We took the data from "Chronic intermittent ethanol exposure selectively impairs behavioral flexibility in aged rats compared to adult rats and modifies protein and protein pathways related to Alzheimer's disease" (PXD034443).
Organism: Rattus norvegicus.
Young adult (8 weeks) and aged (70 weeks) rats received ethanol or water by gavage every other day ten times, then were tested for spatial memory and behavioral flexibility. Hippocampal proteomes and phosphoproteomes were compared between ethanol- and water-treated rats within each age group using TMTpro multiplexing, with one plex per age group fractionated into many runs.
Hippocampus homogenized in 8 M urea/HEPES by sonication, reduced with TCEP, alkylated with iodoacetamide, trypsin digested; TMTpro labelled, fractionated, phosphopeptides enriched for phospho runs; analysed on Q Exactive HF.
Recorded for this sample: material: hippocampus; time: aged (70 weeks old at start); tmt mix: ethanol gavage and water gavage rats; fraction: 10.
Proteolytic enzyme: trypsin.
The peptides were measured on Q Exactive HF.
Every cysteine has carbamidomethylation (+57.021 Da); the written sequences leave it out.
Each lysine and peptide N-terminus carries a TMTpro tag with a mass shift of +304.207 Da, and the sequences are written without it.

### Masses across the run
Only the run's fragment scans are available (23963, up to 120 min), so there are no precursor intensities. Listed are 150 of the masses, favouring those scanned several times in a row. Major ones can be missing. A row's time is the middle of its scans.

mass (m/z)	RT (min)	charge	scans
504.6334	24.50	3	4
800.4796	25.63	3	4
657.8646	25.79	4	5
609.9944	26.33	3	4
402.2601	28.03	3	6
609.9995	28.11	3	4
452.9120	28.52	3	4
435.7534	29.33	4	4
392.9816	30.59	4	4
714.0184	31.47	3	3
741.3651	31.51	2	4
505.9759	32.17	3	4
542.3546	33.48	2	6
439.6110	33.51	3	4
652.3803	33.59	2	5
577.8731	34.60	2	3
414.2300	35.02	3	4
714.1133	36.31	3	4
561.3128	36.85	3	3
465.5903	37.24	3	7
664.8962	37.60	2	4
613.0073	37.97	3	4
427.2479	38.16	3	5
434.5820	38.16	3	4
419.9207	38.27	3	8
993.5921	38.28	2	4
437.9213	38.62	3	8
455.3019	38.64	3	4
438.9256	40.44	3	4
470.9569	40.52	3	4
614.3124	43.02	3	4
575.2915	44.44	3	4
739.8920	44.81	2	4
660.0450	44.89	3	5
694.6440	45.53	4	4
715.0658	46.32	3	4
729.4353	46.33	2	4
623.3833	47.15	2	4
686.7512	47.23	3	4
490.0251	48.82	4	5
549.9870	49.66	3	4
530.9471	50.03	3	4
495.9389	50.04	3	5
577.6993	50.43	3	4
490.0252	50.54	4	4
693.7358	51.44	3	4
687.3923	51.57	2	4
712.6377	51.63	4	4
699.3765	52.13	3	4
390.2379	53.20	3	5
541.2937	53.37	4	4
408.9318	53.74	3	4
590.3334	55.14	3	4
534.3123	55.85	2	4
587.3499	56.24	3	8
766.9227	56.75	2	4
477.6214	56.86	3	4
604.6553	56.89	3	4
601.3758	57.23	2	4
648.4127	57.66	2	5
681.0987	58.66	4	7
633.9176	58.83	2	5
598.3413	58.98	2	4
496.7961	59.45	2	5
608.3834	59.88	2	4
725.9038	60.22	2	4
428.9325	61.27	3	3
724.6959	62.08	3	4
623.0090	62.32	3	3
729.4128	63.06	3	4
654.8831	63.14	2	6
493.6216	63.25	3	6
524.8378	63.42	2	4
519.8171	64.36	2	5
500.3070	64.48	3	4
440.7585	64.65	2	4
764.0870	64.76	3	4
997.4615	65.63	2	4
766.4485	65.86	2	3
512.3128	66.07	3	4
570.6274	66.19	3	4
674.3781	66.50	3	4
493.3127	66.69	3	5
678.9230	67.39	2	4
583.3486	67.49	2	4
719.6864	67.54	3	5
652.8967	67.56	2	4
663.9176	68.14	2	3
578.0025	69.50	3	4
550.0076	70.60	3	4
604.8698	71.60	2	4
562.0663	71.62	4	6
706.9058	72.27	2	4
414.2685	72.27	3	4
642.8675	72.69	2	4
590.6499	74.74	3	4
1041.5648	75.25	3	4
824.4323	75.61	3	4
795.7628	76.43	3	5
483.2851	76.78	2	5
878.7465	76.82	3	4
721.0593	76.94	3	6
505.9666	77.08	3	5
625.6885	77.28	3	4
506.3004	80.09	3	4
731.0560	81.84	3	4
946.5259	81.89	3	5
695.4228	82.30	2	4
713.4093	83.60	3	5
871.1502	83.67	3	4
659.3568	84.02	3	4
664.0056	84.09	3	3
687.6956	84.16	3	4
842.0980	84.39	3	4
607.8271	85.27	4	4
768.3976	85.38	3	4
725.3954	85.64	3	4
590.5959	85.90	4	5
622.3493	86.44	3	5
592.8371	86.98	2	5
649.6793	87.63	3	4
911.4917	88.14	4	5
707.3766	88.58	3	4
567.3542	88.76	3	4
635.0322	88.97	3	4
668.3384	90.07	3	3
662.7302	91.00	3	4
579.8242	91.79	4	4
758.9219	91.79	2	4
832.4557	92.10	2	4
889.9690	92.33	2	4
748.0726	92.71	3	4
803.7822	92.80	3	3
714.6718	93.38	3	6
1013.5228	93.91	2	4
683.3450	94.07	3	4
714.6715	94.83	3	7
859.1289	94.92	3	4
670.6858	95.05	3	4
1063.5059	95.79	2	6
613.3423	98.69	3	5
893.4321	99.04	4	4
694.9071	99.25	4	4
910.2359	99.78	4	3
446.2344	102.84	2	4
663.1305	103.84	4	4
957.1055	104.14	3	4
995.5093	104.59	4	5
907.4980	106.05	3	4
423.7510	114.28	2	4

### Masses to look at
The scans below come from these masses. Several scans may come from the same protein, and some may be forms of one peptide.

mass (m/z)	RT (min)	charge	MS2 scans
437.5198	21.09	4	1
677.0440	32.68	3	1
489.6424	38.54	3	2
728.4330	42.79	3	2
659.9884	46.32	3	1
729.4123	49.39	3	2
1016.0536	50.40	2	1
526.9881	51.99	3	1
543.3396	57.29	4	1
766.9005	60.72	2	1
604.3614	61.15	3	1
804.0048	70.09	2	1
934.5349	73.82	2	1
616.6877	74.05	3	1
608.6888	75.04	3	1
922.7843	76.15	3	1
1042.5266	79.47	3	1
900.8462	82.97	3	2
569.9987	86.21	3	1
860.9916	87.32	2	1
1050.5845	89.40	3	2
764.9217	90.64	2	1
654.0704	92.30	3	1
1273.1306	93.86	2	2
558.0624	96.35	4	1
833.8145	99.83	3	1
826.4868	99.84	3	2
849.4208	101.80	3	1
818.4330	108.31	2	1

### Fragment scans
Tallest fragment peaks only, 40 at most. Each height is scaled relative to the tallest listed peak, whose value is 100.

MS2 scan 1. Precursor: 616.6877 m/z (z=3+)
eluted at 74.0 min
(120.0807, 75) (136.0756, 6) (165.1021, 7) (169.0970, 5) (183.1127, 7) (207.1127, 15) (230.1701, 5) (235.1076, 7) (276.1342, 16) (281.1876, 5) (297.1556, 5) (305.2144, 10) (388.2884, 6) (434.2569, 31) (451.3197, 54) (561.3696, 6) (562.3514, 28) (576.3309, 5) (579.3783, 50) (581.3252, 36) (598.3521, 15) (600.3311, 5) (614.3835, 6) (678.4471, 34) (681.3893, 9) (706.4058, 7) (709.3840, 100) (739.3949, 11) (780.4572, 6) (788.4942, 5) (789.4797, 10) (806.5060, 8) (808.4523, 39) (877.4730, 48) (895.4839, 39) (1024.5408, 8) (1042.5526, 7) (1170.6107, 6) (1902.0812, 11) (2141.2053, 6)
Best match: EFQVSFQVQK 0.99
Labelled peaks: 120.0807 imm F, 207.1127 int SF-CO, 235.1076 int SF, 276.1342 int FQ, 305.2144 cleaved tag, 434.2569 b1, 451.3197 y1, 561.3696 y2-H2O, 562.3514 y2-NH3, 579.3783 y2, 581.3252 b2, 678.4471 y3, 681.3893 a3, 709.3840 b3, 780.4572 a4, 788.4942 y4-H2O, 789.4797 y4-NH3, 806.5060 y4, 808.4523 b4, 877.4730 b5-H2O, 895.4839 b5, 1024.5408 b6-H2O, 1042.5526 b6, 1170.6107 b7

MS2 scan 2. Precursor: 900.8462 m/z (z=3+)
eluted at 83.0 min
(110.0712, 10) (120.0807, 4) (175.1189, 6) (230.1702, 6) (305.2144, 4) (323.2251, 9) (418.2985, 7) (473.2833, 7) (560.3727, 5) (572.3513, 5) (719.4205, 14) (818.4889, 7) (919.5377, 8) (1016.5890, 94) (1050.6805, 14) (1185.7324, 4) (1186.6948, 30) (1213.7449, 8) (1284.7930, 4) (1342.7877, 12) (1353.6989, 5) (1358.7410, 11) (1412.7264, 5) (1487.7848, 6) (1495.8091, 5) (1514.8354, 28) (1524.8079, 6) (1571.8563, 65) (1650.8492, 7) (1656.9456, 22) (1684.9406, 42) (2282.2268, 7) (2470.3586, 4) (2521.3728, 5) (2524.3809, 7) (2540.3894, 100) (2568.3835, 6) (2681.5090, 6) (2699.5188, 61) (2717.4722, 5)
Best match: IKAEYEGDGIPTVFVAVAGR 0.99
Labelled peaks: 120.0807 imm F, 175.1189 y1, 305.2144 cleaved tag, 418.2985 b1, 473.2833 y5, 572.3513 y6, 719.4205 y7, 818.4889 y8, 919.5377 y9, 1016.5890 y10, 1050.6805 b4, 1186.6948 y12, 1213.7449 b5, 1342.7877 b6, 1358.7410 y14, 1487.7848 y15, 1514.8354 b8, 1571.8563 b9, 1650.8492 y16, 1656.9456 a10, 1684.9406 b10

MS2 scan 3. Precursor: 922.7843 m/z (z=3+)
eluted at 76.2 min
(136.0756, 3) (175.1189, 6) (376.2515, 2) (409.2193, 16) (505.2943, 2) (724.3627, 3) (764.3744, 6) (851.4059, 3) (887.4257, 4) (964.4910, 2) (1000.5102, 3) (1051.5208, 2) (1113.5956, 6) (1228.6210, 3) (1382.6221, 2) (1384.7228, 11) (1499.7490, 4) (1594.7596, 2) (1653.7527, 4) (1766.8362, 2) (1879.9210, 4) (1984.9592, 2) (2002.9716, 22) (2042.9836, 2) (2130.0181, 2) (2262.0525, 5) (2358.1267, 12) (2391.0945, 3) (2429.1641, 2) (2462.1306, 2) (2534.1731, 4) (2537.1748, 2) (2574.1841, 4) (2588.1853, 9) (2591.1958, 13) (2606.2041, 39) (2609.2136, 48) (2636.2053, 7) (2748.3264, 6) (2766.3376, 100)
Best match: AESGDSLSSEDRDLLYSIDAYR 0.99
Labelled peaks: 136.0756 imm Y, 175.1189 y1, 376.2515 b1, 409.2193 y3, 505.2943 b2, 724.3627 y6, 764.3744 b5, 851.4059 b6, 887.4257 y7, 964.4910 b7, 1000.5102 y8, 1051.5208 b8, 1113.5956 y9, 1228.6210 y10, 1382.6221 b11, 1384.7228 y11, 1499.7490 y12, 1653.7527 b13, 1766.8362 b14, 1879.9210 b15, 1984.9592 y17-H2O, 2002.9716 y17, 2042.9836 b16, 2130.0181 b17, 2262.0525 y20, 2358.1267 b19, 2391.0945 y21, 2429.1641 b20, 2766.3376 precursor

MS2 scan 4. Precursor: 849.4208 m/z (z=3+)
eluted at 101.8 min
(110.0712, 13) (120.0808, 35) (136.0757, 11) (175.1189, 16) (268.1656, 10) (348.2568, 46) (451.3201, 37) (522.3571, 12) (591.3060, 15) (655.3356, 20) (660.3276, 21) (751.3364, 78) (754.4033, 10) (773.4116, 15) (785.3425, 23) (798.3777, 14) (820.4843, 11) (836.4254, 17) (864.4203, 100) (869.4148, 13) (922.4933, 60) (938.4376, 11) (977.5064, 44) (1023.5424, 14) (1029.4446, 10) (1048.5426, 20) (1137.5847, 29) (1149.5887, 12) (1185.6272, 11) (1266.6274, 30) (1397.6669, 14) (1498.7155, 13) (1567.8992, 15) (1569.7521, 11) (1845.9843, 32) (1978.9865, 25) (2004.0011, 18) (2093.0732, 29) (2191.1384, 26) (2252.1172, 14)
Best match: NGDCIIATMENTPAVFFWR 0.99
Labelled peaks: 120.0808 imm F, 175.1189 y1, 268.1656 int PAV, 591.3060 b3, 655.3356 y4, 751.3364 b4, 754.4033 y5, 836.4254 a5, 864.4203 b5, 922.4933 y7, 977.5064 b6, 1023.5424 y8, 1048.5426 b7, 1137.5847 y9, 1149.5887 b8, 1266.6274 y10, 1397.6669 y11, 1498.7155 y12, 1569.7521 y13

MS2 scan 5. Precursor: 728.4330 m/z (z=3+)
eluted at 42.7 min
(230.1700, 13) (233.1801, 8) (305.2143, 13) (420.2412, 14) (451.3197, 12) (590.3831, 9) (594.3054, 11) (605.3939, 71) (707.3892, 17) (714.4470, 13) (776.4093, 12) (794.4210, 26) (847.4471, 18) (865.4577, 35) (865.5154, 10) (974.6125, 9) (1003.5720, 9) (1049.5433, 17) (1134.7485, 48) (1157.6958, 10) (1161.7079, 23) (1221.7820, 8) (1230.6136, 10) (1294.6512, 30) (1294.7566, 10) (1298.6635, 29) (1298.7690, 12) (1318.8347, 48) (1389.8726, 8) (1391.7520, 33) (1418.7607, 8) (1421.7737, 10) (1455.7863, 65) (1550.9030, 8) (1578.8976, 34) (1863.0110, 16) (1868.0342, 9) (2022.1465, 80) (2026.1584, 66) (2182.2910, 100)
Best match: DSSLSAPSPKPGK 0.99
Labelled peaks: 305.2143 cleaved tag, 420.2412 b1, 451.3197 y1, 594.3054 b3, 605.3939 y3, 707.3892 b4, 714.4470 int PSPK, 776.4093 b5-H2O, 794.4210 b5, 847.4471 b6-H2O, 865.4577 b6, 1049.5433 b8, 1134.7485 y5, 1221.7820 y6, 1318.8347 y7, 1389.8726 y8, 1550.9030 a10, 1578.8976 b10

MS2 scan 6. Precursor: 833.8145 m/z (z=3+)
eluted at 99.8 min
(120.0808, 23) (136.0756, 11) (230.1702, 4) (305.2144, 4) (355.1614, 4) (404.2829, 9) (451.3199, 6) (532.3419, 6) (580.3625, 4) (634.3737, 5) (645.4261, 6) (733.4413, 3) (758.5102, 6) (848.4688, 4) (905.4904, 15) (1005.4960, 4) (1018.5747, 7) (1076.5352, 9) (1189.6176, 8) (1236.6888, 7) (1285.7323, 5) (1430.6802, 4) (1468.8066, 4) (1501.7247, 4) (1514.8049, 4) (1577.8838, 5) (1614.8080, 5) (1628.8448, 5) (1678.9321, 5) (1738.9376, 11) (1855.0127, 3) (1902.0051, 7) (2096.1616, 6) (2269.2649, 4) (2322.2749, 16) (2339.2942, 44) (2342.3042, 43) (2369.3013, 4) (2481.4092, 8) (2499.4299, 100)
Best match: VQLLLNGGDVLETLQEK with a sodium ion in place of a proton (+21.982 Da) (unlocalised) 0.90
Labelled peaks: 305.2144 cleaved tag, 404.2829 b1, 451.3199 y1, 532.3419 b2, 580.3625 y2, 645.4261 b3, 758.5102 b4, 1236.6888 b9, 1514.8049 y11, 1577.8838 b12, 1628.8448 y12, 1678.9321 b13, 1855.0127 y14, 2096.1616 y16, 2499.4299 precursor

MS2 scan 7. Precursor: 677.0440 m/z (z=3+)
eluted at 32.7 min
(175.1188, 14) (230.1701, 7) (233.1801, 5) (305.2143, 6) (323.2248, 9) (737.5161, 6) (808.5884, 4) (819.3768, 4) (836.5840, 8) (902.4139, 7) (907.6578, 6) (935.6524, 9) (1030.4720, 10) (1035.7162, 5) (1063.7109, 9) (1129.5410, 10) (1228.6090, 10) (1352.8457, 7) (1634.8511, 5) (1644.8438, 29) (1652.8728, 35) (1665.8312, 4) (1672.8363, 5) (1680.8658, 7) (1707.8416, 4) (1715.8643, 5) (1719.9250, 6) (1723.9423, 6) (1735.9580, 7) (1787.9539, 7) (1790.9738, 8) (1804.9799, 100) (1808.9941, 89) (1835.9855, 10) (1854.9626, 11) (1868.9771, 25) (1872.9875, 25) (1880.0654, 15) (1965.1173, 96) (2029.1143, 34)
Best match: KVVQM[+15.9949]QCNLER 0.90
Labelled peaks: 175.1188 y1, 305.2143 cleaved tag, 737.5161 b1, 808.5884 a2, 819.3768 y6, 836.5840 b2, 902.4139 y7-CH4SO, 907.6578 a3, 935.6524 b3, 1030.4720 y8-CH4SO, 1035.7162 a4, 1063.7109 b4, 1129.5410 y9-CH4SO, 1228.6090 y10-CH4SO, 2029.1143 precursor

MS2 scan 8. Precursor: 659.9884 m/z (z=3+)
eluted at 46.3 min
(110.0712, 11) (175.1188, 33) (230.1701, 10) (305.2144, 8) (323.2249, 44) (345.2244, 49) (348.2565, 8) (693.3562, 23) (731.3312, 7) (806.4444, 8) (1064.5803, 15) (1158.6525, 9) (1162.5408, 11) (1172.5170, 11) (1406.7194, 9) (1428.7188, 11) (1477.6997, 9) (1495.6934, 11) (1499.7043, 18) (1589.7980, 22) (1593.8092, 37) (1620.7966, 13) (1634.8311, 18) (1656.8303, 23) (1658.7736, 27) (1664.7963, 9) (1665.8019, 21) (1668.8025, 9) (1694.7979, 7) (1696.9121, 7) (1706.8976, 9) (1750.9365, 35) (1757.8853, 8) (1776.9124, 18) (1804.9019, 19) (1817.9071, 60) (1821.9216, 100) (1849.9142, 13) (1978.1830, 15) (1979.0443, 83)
Best match: AMEGIPTQDSQPEDR 0.90
Labelled peaks: 175.1188 y1, 305.2144 cleaved tag, 348.2565 a1, 693.3562 b4, 731.3312 y6, 806.4444 b5, 1172.5170 y10

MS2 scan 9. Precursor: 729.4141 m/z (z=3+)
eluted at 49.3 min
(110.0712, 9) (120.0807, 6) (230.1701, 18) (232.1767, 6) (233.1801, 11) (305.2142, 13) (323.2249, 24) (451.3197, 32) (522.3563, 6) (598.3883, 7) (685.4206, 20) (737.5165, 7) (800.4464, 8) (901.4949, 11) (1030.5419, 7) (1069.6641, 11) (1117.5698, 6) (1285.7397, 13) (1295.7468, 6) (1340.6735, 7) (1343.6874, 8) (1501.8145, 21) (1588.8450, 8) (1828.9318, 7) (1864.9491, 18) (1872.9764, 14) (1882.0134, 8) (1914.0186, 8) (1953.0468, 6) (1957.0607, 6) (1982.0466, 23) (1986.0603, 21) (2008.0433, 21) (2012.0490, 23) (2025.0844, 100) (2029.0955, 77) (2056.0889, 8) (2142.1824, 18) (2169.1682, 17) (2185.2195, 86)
Best match: KAFNSETDSFK 0.99
Labelled peaks: 120.0807 imm F, 305.2142 cleaved tag, 451.3197 y1, 598.3883 y2, 685.4206 y3, 737.5165 b1, 800.4464 y4, 901.4949 y5, 1030.5419 y6, 1069.6641 b4, 1117.5698 y7, 1285.7397 b6, 1501.8145 b8, 1588.8450 b9

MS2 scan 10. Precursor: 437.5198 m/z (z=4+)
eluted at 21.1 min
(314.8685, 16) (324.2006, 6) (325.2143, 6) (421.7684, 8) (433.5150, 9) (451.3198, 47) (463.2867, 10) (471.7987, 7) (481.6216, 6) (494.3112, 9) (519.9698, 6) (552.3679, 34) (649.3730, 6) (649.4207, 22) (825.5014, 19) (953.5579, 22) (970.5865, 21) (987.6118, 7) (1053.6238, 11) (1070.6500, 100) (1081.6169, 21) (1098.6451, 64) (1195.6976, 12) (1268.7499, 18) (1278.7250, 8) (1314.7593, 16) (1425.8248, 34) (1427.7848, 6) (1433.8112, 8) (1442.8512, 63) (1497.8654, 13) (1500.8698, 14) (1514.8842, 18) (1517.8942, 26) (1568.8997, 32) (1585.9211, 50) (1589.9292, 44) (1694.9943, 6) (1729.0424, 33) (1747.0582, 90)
Best match: RRPQQQPTK 0.99
Labelled peaks: 324.2006 b5+++, 325.2143 y3++, 421.7684 b4++, 451.3198 y1, 552.3679 y2, 649.4207 y3, 825.5014 b4-NH3, 953.5579 b5-NH3, 970.5865 b5, 1070.6500 a6, 1081.6169 b6-NH3, 1098.6451 b6, 1195.6976 b7, 1268.7499 y8-H2O, 1278.7250 b8-H2O, 1747.0582 precursor

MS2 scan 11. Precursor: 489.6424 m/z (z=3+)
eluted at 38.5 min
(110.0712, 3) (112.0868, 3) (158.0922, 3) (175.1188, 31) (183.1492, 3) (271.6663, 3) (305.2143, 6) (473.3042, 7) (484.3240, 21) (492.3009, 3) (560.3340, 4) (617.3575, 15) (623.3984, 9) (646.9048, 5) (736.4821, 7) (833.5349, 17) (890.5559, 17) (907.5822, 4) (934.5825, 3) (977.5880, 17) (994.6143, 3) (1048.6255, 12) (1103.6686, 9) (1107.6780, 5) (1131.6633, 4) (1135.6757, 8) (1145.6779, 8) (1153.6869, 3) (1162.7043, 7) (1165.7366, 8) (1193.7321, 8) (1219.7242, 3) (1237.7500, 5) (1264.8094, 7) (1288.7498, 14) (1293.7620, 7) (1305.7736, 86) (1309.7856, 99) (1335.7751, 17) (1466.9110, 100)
Best match: PASGPIRPIVR 0.99
Labelled peaks: 112.0868 imm R-NH3, 158.0922 y1-NH3, 175.1188 y1, 305.2143 cleaved tag, 473.3042 b2, 484.3240 y4, 492.3009 b7++, 560.3340 b3, 617.3575 b4, 623.3984 y5-NH3, 646.9048 b10++, 736.4821 y6-NH3, 833.5349 y7-NH3, 890.5559 y8-NH3, 907.5822 y8, 977.5880 y9-NH3, 994.6143 y9, 1048.6255 y10-NH3, 1165.7366 a9, 1193.7321 b9, 1466.9110 precursor

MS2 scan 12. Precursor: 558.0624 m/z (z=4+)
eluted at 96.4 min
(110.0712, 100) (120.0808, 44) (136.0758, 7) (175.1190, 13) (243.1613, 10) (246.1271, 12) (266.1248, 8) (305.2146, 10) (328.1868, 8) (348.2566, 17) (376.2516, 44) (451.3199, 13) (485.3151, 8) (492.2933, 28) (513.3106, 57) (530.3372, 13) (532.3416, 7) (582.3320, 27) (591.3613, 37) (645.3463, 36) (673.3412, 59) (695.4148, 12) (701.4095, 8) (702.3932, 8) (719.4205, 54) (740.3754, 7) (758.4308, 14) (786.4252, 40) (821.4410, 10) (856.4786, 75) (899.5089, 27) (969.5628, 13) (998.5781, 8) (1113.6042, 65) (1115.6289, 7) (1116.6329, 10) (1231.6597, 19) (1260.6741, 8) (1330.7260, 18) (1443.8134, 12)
Best match: AHCLLVDFLHQVGLFR 0.99
Labelled peaks: 110.0712 imm H, 120.0808 imm F, 175.1190 y1, 266.1248 int HQ, 305.2146 cleaved tag, 328.1868 int LVD, 348.2566 a1, 376.2516 b1, 485.3151 a2, 492.2933 y4, 513.3106 b2, 591.3613 y5, 645.3463 a3, 673.3412 b3, 702.3932 y6-NH3, 719.4205 y6, 758.4308 a4, 786.4252 b4, 856.4786 y7, 899.5089 b5, 969.5628 y8, 998.5781 b6, 1113.6042 b7, 1116.6329 y9, 1231.6597 y10, 1260.6741 b8, 1330.7260 y11, 1443.8134 y12

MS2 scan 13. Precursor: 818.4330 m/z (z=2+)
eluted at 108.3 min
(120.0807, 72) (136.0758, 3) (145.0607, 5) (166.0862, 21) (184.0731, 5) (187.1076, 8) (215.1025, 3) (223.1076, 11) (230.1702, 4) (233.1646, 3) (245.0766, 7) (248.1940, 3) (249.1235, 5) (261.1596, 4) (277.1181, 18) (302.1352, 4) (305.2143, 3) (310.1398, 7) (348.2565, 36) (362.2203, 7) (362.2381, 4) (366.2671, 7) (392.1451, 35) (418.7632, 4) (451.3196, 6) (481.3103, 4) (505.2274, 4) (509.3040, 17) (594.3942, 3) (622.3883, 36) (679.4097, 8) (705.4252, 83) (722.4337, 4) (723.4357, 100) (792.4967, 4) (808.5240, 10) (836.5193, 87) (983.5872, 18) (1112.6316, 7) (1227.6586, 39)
Best match: GFLTIFEDVSGF 0.99
Labelled peaks: 120.0807 imm F, 145.0607 int SG, 166.0862 y1, 187.1076 int VS, 215.1025 int DV, 223.1076 y2, 233.1646 int FL-CO, 245.0766 int ED, 249.1235 int FE-CO, 261.1596 int FL, 277.1181 int FE, 302.1352 int DVS, 305.2143 cleaved tag, 310.1398 y3, 362.2381 b1, 392.1451 int FED, 481.3103 a2, 505.2274 int IFED, 509.3040 b2, 594.3942 a3, 622.3883 b3, 705.4252 b4-H2O, 723.4357 b4, 808.5240 a5, 836.5193 b5, 983.5872 b6, 1112.6316 b7, 1227.6586 b8

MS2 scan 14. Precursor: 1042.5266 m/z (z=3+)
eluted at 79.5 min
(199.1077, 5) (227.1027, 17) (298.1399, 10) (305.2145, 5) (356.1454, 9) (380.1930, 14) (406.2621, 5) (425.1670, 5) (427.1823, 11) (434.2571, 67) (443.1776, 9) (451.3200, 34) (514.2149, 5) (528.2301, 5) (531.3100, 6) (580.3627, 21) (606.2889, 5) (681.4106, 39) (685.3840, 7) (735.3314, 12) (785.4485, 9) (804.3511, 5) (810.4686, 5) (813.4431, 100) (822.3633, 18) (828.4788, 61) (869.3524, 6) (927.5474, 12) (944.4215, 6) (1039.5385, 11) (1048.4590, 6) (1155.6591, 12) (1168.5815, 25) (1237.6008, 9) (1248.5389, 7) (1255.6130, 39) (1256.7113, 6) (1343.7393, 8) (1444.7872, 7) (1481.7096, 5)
Best match: EPPGQPEESPEAETSTLDVFTEK 0.99
Labelled peaks: 199.1077 int PE-CO, 227.1027 int PE, 298.1399 int PEA, 305.2145 cleaved tag, 356.1454 int PEE, 380.1930 int PPGQ, 406.2621 a1, 427.1823 int PEAE, 434.2571 b1, 443.1776 int PEES, 451.3200 y1, 528.2301 int PEAET, 531.3100 b2, 580.3627 y2, 606.2889 int PPGQPE, 681.4106 y3, 685.3840 b4, 785.4485 a5, 810.4686 y4-H2O, 813.4431 b5, 828.4788 y4, 927.5474 y5, 1039.5385 b7, 1155.6591 y7, 1168.5815 b8, 1237.6008 b9-H2O, 1255.6130 b9, 1256.7113 y8, 1343.7393 y9, 1444.7872 y10, 1481.7096 b11

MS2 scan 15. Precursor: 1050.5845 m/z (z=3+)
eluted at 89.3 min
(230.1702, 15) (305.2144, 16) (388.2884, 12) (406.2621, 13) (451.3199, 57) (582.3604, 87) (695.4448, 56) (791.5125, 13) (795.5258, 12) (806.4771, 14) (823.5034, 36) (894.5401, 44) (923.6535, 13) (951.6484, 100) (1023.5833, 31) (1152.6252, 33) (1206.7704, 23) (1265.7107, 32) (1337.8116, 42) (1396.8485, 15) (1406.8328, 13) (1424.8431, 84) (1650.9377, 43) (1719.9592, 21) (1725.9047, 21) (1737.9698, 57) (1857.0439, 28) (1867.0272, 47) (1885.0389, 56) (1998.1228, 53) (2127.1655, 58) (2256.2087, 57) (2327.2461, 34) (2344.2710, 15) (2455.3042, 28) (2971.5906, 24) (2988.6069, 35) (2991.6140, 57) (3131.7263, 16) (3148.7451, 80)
Best match: TLKPGTMSPESFLEEAQIMK 0.99
Labelled peaks: 305.2144 cleaved tag, 406.2621 b1, 451.3199 y1, 582.3604 y2, 695.4448 y3, 806.4771 y4-NH3, 823.5034 y4, 894.5401 y5, 923.6535 a3, 951.6484 b3, 1023.5833 y6, 1152.6252 y7, 1206.7704 b6, 1265.7107 y8, 1337.8116 b7, 1396.8485 a8, 1406.8328 b8-H2O, 1424.8431 b8, 1650.9377 b10, 1719.9592 b11-H2O, 1725.9047 y12, 1737.9698 b11, 1857.0439 a12, 1867.0272 b12-H2O, 1885.0389 b12, 1998.1228 b13, 2127.1655 b14, 2256.2087 b15, 2327.2461 b16, 2455.3042 b17

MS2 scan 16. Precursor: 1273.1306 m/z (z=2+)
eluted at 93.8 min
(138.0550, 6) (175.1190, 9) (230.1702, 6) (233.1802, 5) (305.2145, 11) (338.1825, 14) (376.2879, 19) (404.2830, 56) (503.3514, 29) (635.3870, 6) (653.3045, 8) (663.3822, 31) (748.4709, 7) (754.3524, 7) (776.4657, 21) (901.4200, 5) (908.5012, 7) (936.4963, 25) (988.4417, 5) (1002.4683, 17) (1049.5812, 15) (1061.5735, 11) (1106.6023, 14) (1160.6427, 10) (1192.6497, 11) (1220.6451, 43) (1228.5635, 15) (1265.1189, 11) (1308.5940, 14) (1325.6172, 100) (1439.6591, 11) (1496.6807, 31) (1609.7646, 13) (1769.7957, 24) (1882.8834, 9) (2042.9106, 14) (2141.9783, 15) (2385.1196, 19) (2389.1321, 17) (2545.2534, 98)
Best match: VVCICLGNPPETFTWEYR 0.99
Labelled peaks: 175.1190 y1, 305.2145 cleaved tag, 338.1825 y2, 376.2879 a1, 404.2830 b1, 503.3514 b2, 635.3870 a3, 653.3045 y4, 663.3822 b3, 748.4709 a4, 754.3524 y5, 776.4657 b4, 901.4200 y6, 908.5012 a5, 936.4963 b5, 1002.4683 y7, 1049.5812 b6, 1106.6023 b7, 1192.6497 a8, 1220.6451 b8, 1228.5635 y9, 1308.5940 y10-NH3, 1325.6172 y10, 1439.6591 y11, 1496.6807 y12, 1609.7646 y13, 1769.7957 y14, 1882.8834 y15, 2042.9106 y16, 2141.9783 y17, 2545.2534 precursor

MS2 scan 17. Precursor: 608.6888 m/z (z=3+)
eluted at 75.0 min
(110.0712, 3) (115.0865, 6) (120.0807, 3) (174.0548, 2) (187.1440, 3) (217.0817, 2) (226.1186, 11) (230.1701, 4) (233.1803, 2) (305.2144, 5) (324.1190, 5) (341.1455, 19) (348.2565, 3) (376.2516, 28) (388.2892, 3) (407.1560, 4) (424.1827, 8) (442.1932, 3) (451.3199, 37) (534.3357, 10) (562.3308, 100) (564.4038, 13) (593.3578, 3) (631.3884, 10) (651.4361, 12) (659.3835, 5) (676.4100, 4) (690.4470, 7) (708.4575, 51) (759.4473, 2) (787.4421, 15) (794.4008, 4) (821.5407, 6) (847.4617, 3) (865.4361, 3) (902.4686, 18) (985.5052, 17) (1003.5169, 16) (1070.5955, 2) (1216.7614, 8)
Best match: AWPQDTIGSLK 0.99
Labelled peaks: 217.0817 int DT, 226.1186 int PQ, 305.2144 cleaved tag, 341.1455 int PQD, 348.2565 a1, 376.2516 b1, 442.1932 int PQDT, 451.3199 y1, 534.3357 a2, 562.3308 b2, 564.4038 y2, 631.3884 a3, 651.4361 y3, 659.3835 b3, 690.4470 y4-H2O, 708.4575 y4, 759.4473 a4, 787.4421 b4, 821.5407 y5, 902.4686 b5, 985.5052 b6-H2O, 1003.5169 b6

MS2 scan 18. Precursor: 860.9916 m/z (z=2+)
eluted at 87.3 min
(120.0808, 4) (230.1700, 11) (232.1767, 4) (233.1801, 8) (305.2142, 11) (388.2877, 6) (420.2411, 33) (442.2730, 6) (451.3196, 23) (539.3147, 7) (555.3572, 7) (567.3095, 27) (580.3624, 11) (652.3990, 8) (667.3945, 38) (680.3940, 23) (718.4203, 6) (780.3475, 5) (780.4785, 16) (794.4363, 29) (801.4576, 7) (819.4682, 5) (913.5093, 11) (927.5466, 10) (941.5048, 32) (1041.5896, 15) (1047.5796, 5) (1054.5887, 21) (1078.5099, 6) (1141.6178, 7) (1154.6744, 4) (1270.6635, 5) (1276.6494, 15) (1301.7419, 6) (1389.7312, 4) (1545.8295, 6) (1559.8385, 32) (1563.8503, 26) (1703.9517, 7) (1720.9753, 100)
Best match: DFINFISEK 0.99
Labelled peaks: 120.0808 imm F, 305.2142 cleaved tag, 420.2411 b1, 451.3196 y1, 539.3147 a2, 567.3095 b2, 580.3624 y2, 652.3990 a3, 667.3945 y3, 680.3940 b3, 780.4785 y4, 794.4363 b4, 913.5093 a5, 927.5466 y5, 941.5048 b5, 1041.5896 y6, 1054.5887 b6, 1141.6178 b7, 1154.6744 y7, 1270.6635 b8, 1301.7419 y8, 1720.9753 precursor

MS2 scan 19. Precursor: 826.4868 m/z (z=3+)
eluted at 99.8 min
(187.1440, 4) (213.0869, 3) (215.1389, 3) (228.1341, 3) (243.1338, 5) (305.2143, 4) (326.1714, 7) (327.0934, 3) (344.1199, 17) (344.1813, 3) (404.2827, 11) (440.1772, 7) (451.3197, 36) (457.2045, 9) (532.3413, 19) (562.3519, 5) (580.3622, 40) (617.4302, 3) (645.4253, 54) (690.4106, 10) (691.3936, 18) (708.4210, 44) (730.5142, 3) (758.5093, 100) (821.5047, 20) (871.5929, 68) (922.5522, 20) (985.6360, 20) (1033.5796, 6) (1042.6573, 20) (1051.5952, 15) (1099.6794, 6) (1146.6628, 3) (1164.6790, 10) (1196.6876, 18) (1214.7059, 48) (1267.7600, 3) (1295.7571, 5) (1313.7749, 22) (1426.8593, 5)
Relative to scan 6, the neutral mass is about 21.98 Da lighter. The peaks in common include scan 6's b1, b2, b3, b4, y1 and y2. Shifted by that mass: that scan's b9 to 1214.7059.
Best match: VQLLLNGGDVLETLQEK 0.99
Labelled peaks: 187.1440 int TL-CO, 215.1389 int TL, 228.1341 int LN, 243.1338 int LE, 305.2143 cleaved tag, 326.1714 int LET-H2O, 344.1199 int NGGD, 344.1813 int LET, 404.2827 b1, 451.3197 y1, 532.3413 b2, 562.3519 y2-H2O, 580.3622 y2, 617.4302 a3, 645.4253 b3, 690.4106 y3-H2O, 691.3936 y3-NH3, 708.4210 y3, 730.5142 a4, 758.5093 b4, 821.5047 y4, 871.5929 b5, 922.5522 y5, 985.6360 b6, 1033.5796 y6-H2O, 1042.6573 b7, 1051.5952 y6, 1099.6794 b8, 1146.6628 y7-H2O, 1164.6790 y7, 1196.6876 b9-H2O, 1214.7059 b9, 1295.7571 b10-H2O, 1313.7749 b10, 1426.8593 b11

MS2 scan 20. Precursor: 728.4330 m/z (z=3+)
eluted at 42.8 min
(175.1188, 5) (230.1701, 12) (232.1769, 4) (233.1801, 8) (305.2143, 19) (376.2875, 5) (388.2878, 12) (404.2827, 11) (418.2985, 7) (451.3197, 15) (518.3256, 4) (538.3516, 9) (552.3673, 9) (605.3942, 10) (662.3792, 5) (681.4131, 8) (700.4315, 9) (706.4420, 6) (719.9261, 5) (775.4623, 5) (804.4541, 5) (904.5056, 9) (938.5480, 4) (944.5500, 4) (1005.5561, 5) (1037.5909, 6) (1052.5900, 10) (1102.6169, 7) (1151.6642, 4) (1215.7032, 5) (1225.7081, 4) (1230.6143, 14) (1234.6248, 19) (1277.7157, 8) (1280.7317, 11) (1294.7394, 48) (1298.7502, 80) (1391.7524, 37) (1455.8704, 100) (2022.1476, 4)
Best match: DSSLSAPSPKPGK 0.60
Labelled peaks: 305.2143 cleaved tag, 451.3197 y1, 605.3942 y3

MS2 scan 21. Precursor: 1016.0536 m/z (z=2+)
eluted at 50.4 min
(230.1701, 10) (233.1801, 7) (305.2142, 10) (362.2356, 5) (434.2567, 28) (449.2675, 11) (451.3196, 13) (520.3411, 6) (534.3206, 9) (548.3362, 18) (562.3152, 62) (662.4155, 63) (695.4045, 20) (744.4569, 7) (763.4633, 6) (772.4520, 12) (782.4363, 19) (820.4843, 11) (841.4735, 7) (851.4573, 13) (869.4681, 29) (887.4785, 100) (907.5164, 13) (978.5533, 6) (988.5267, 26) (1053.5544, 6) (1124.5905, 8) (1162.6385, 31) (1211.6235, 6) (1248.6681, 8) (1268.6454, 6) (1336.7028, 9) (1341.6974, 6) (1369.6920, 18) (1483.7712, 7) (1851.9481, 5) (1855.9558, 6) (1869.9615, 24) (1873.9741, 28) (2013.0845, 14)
Best match: GSVFSSPSASGTPNK 0.99
Labelled peaks: 305.2142 cleaved tag, 362.2356 b1, 449.2675 b2, 451.3196 y1, 520.3411 a3, 548.3362 b3, 662.4155 y3, 695.4045 b4, 763.4633 y4, 782.4363 b5, 820.4843 y5, 841.4735 a6, 851.4573 b6-H2O, 869.4681 b6, 907.5164 y6, 978.5533 y7, 1053.5544 b8, 1124.5905 b9, 1162.6385 y9, 1211.6235 b10, 1268.6454 b11, 1336.7028 y11, 1341.6974 a12, 1369.6920 b12, 1483.7712 y12

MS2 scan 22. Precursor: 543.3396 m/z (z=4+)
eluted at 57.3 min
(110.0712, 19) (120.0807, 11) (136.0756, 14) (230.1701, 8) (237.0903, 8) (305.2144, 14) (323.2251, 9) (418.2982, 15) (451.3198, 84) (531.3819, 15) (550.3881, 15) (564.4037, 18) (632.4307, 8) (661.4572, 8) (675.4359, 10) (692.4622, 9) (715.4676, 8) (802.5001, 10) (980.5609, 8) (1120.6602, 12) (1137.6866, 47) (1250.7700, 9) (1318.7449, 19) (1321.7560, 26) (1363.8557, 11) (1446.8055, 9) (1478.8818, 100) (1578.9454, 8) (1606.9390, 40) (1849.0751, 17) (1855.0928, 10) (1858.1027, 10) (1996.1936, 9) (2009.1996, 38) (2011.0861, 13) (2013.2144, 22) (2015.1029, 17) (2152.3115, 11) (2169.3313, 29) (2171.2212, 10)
Best match: RKEDLLDQLK 0.99
Labelled peaks: 305.2144 cleaved tag, 451.3198 y1, 564.4037 y2, 675.4359 y3-NH3, 692.4622 y3, 1120.6602 b4-NH3, 1137.6866 b4, 1250.7700 b5, 1363.8557 b6, 1478.8818 b7, 1578.9454 a8, 1606.9390 b8

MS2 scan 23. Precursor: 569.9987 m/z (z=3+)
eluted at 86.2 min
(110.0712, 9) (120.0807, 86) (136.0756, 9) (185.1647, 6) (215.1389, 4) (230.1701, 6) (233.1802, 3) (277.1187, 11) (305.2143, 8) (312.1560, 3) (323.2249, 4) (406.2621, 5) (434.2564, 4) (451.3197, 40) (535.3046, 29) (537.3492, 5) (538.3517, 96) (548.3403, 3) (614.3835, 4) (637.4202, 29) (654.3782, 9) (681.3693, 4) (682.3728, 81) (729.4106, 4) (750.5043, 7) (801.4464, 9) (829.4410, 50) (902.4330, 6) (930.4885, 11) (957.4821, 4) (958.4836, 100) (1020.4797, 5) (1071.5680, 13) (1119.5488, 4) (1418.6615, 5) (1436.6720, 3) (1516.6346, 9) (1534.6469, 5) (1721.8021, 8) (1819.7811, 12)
Best match: TEFFELVSK 0.99
Labelled peaks: 120.0807 imm F, 277.1187 int EF, 305.2143 cleaved tag, 406.2621 b1, 451.3197 y1, 535.3046 b2, 538.3517 y2, 637.4202 y3, 654.3782 a3, 682.3728 b3, 750.5043 y4, 801.4464 a4, 829.4410 b4, 930.4885 a5, 958.4836 b5, 1071.5680 b6

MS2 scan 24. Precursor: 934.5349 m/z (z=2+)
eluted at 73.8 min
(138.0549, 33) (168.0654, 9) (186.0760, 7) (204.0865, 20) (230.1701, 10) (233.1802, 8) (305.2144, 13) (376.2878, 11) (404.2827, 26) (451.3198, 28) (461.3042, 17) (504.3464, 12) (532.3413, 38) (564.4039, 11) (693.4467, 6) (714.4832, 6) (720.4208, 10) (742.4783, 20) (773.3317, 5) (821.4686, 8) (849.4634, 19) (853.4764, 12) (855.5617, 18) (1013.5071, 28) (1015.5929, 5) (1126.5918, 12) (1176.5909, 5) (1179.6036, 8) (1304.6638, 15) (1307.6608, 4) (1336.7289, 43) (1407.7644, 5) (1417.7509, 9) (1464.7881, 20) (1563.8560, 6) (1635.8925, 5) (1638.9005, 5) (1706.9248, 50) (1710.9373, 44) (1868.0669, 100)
Best match: VGAPLICCEIK 0.99
Labelled peaks: 305.2144 cleaved tag, 376.2878 a1, 404.2827 b1, 451.3198 y1, 461.3042 b2, 504.3464 a3, 532.3413 b3, 564.4039 y2, 693.4467 y3, 714.4832 a5, 742.4783 b5, 773.3317 int PLICCE, 853.4764 y4, 855.5617 b6, 1013.5071 y5, 1015.5929 b7, 1126.5918 y6, 1304.6638 b9, 1336.7289 y8, 1407.7644 y9, 1417.7509 b10, 1464.7881 y10, 1868.0669 precursor

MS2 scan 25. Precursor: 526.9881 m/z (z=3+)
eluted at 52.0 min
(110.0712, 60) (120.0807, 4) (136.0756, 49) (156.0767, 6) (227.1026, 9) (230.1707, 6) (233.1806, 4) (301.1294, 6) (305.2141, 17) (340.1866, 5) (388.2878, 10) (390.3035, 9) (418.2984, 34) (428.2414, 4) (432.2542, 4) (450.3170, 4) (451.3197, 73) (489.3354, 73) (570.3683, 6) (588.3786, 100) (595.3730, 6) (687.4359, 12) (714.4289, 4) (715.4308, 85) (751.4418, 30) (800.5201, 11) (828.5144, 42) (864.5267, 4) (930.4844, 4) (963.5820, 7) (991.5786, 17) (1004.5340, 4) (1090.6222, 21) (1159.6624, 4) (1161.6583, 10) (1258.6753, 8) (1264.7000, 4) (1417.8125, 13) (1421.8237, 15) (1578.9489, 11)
Best match: IAPELYHK 0.99
Labelled peaks: 110.0712 imm H, 136.0756 imm Y, 227.1026 int PE, 301.1294 int YH, 305.2141 cleaved tag, 340.1866 int PEL, 390.3035 a1, 418.2984 b1, 451.3197 y1, 489.3354 b2, 570.3683 y2-H2O, 588.3786 y2, 687.4359 a4, 715.4308 b4, 751.4418 y3, 800.5201 a5, 828.5144 b5, 864.5267 y4, 963.5820 a6, 991.5786 b6, 1090.6222 y6, 1161.6583 y7, 1578.9489 precursor

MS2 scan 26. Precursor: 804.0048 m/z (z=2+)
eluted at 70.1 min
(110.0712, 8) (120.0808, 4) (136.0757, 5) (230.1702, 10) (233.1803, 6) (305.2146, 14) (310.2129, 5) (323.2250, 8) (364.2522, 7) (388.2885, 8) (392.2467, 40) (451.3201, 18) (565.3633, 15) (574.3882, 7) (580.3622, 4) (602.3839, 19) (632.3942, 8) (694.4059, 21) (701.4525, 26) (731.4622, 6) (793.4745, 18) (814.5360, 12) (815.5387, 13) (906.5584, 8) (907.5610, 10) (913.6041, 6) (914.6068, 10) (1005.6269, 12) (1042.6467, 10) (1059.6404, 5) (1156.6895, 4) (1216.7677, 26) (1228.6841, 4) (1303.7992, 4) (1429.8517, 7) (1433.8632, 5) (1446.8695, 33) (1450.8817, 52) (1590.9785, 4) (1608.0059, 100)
Best match: SPIVLVENK 0.99
Labelled peaks: 305.2146 cleaved tag, 310.2129 int PIV, 364.2522 a1, 392.2467 b1, 451.3201 y1, 565.3633 y2, 574.3882 a3, 602.3839 b3, 694.4059 y3, 701.4525 b4, 793.4745 y4, 814.5360 b5, 906.5584 y5, 913.6041 b6, 1005.6269 y6, 1042.6467 b7, 1156.6895 b8

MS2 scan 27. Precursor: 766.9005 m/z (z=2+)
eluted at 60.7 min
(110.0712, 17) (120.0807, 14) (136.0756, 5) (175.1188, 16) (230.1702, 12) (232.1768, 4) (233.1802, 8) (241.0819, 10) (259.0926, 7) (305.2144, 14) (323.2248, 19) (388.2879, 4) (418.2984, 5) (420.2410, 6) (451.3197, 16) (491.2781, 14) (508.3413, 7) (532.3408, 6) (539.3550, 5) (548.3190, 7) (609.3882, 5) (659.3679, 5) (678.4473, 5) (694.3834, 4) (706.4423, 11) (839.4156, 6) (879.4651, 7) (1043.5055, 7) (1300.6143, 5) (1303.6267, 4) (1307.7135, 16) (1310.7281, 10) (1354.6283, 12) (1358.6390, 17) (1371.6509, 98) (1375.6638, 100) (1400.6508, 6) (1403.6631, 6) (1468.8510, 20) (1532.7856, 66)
Best match: GQGFGQFGFQR 0.90
Labelled peaks: 120.0807 imm F, 175.1188 y1, 305.2144 cleaved tag, 694.3834 b4, 839.4156 y7, 879.4651 b6, 1043.5055 y9, 1532.7856 precursor

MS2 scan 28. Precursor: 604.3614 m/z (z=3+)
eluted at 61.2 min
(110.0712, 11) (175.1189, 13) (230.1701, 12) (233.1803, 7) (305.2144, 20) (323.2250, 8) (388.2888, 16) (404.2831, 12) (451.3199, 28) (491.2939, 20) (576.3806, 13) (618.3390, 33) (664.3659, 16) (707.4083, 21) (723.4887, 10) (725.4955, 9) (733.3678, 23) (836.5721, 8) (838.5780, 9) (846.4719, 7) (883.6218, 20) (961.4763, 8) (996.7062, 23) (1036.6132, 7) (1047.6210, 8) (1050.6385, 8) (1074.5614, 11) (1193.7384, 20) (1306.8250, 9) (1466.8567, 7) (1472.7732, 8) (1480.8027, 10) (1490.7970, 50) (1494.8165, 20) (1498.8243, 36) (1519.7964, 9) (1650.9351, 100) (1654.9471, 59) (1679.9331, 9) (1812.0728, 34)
Best match: KILDDICVAR 0.99
Labelled peaks: 175.1189 y1, 305.2144 cleaved tag, 618.3390 y5, 733.3678 y6, 961.4763 y8, 1074.5614 y9, 1193.7384 b5, 1306.8250 b6, 1466.8567 b7

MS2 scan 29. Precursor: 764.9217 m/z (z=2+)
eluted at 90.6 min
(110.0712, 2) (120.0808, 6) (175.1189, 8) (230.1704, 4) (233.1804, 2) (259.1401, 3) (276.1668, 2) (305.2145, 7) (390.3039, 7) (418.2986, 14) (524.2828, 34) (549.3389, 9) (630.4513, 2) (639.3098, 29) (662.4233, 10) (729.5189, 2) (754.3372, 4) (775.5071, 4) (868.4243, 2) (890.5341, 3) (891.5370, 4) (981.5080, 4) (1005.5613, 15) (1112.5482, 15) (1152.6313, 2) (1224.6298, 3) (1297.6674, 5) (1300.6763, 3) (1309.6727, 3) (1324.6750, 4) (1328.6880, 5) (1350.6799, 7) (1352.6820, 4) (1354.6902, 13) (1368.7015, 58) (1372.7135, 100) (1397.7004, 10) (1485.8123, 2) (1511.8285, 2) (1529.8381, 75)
Best match: IMLLDDFTTR 0.99
Labelled peaks: 120.0808 imm F, 175.1189 y1, 259.1401 y2-NH3, 276.1668 y2, 305.2145 cleaved tag, 390.3039 a1, 418.2986 b1, 524.2828 y4, 549.3389 b2, 639.3098 y5, 662.4233 b3, 754.3372 y6, 775.5071 b4, 890.5341 b5, 1005.5613 b6, 1152.6313 b7

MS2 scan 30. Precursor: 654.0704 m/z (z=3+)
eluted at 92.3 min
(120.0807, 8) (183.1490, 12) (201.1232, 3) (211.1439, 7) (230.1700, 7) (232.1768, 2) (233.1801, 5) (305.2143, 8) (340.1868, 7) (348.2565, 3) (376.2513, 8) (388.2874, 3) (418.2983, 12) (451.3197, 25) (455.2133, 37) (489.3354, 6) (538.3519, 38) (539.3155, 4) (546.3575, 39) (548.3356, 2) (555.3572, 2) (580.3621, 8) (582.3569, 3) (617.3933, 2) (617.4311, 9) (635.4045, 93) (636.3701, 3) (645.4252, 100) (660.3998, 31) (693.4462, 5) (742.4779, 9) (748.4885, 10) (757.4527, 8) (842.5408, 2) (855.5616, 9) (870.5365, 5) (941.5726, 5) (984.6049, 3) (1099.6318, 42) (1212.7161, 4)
Best match: IQVPIEDILPSK 0.99
Labelled peaks: 183.1490 int PI-CO, 211.1439 int PI, 305.2143 cleaved tag, 340.1868 int PIE, 418.2983 b1, 451.3197 y1, 455.2133 int PIED, 538.3519 y2, 546.3575 b2, 617.3933 y3-H2O, 617.4311 a3, 635.4045 y3, 645.4252 b3, 742.4779 b4, 748.4885 y4, 855.5616 b5, 984.6049 b6, 1099.6318 b7, 1212.7161 b8

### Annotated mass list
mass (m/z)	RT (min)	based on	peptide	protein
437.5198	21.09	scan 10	RRPQQQPTK	Tmx1
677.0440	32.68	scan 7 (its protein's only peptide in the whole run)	KVVQM[+15.9949]QCNLER	Nrbp2 (rests on one peptide)
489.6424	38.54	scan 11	PASGPIRPIVR	Rpl13
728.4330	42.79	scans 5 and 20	DSSLSAPSPKPGK	Anln
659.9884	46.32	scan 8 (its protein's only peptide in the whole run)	AMEGIPTQDSQPEDR	Trafd1 (rests on one peptide)
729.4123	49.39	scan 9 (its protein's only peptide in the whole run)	KAFNSETDSFK	Synrg (rests on one peptide)
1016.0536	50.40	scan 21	GSVFSSPSASGTPNK	Cald1
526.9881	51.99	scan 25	IAPELYHK	Kars1
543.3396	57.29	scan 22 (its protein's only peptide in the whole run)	RKEDLLDQLK	Nkrf (rests on one peptide)
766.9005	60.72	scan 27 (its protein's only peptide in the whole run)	GQGFGQFGFQR	Csmd2 (rests on one peptide)
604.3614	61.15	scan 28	KILDDICVAR	Kars1
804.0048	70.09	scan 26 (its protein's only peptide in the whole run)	SPIVLVENK	Ptar1 (rests on one peptide)
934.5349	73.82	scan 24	VGAPLICCEIK	Acsl4
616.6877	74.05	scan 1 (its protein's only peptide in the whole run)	EFQVSFQVQK	Plcl2 (rests on one peptide)
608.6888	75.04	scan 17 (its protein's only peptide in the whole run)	AWPQDTIGSLK	Tmub1 (rests on one peptide)
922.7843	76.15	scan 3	AESGDSLSSEDRDLLYSIDAYR	Anln
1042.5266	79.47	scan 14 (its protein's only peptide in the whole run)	EPPGQPEESPEAETSTLDVFTEK	Pacs2 (rests on one peptide)
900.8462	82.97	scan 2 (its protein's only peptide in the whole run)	IKAEYEGDGIPTVFVAVAGR	Paics (rests on one peptide)
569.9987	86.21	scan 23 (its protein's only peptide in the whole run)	TEFFELVSK	Pde11a (rests on one peptide)
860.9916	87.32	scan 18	DFINFISEK	Tmx1
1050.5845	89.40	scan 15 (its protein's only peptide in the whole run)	TLKPGTMSPESFLEEAQIMK	Fyn (rests on one peptide)
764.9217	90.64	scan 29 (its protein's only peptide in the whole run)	IMLLDDFTTR	Stxbp3 (rests on one peptide)
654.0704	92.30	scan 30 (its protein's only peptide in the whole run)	IQVPIEDILPSK	Ncoa7 (rests on one peptide)
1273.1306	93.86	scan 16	VVCICLGNPPETFTWEYR	Blmh
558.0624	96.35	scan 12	AHCLLVDFLHQVGLFR	Nup133
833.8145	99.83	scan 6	VQLLLNGGDVLETLQEK + a sodium ion in place of a proton (+21.982 Da) (site open)	Gclc
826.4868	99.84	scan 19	VQLLLNGGDVLETLQEK	Gclc
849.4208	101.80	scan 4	NGDCIIATMENTPAVFFWR	Nwd2
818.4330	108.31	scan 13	GFLTIFEDVSGF	Anln

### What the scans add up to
- Scans 3, 5 and 13: 3 peptides of Anillin, actin binding protein (Anln, A0A8I6AE50). These scans cover residues 625-637, 646-667 and 998-1009 of its 1134 residues. Scan 20 may belong here too.
- Scans 10 and 18: 2 peptides of Thioredoxin-related transmembrane protein 1 (Tmx1, A0A8I6A1Z5). These scans cover residues 192-200 and 282-290 of its 348 residues.
- Scans 25 and 28: 2 peptides of Lysine--tRNA ligase (Kars1, Q5XIM7). These scans cover residues 327-334 and 450-459 of its 626 residues.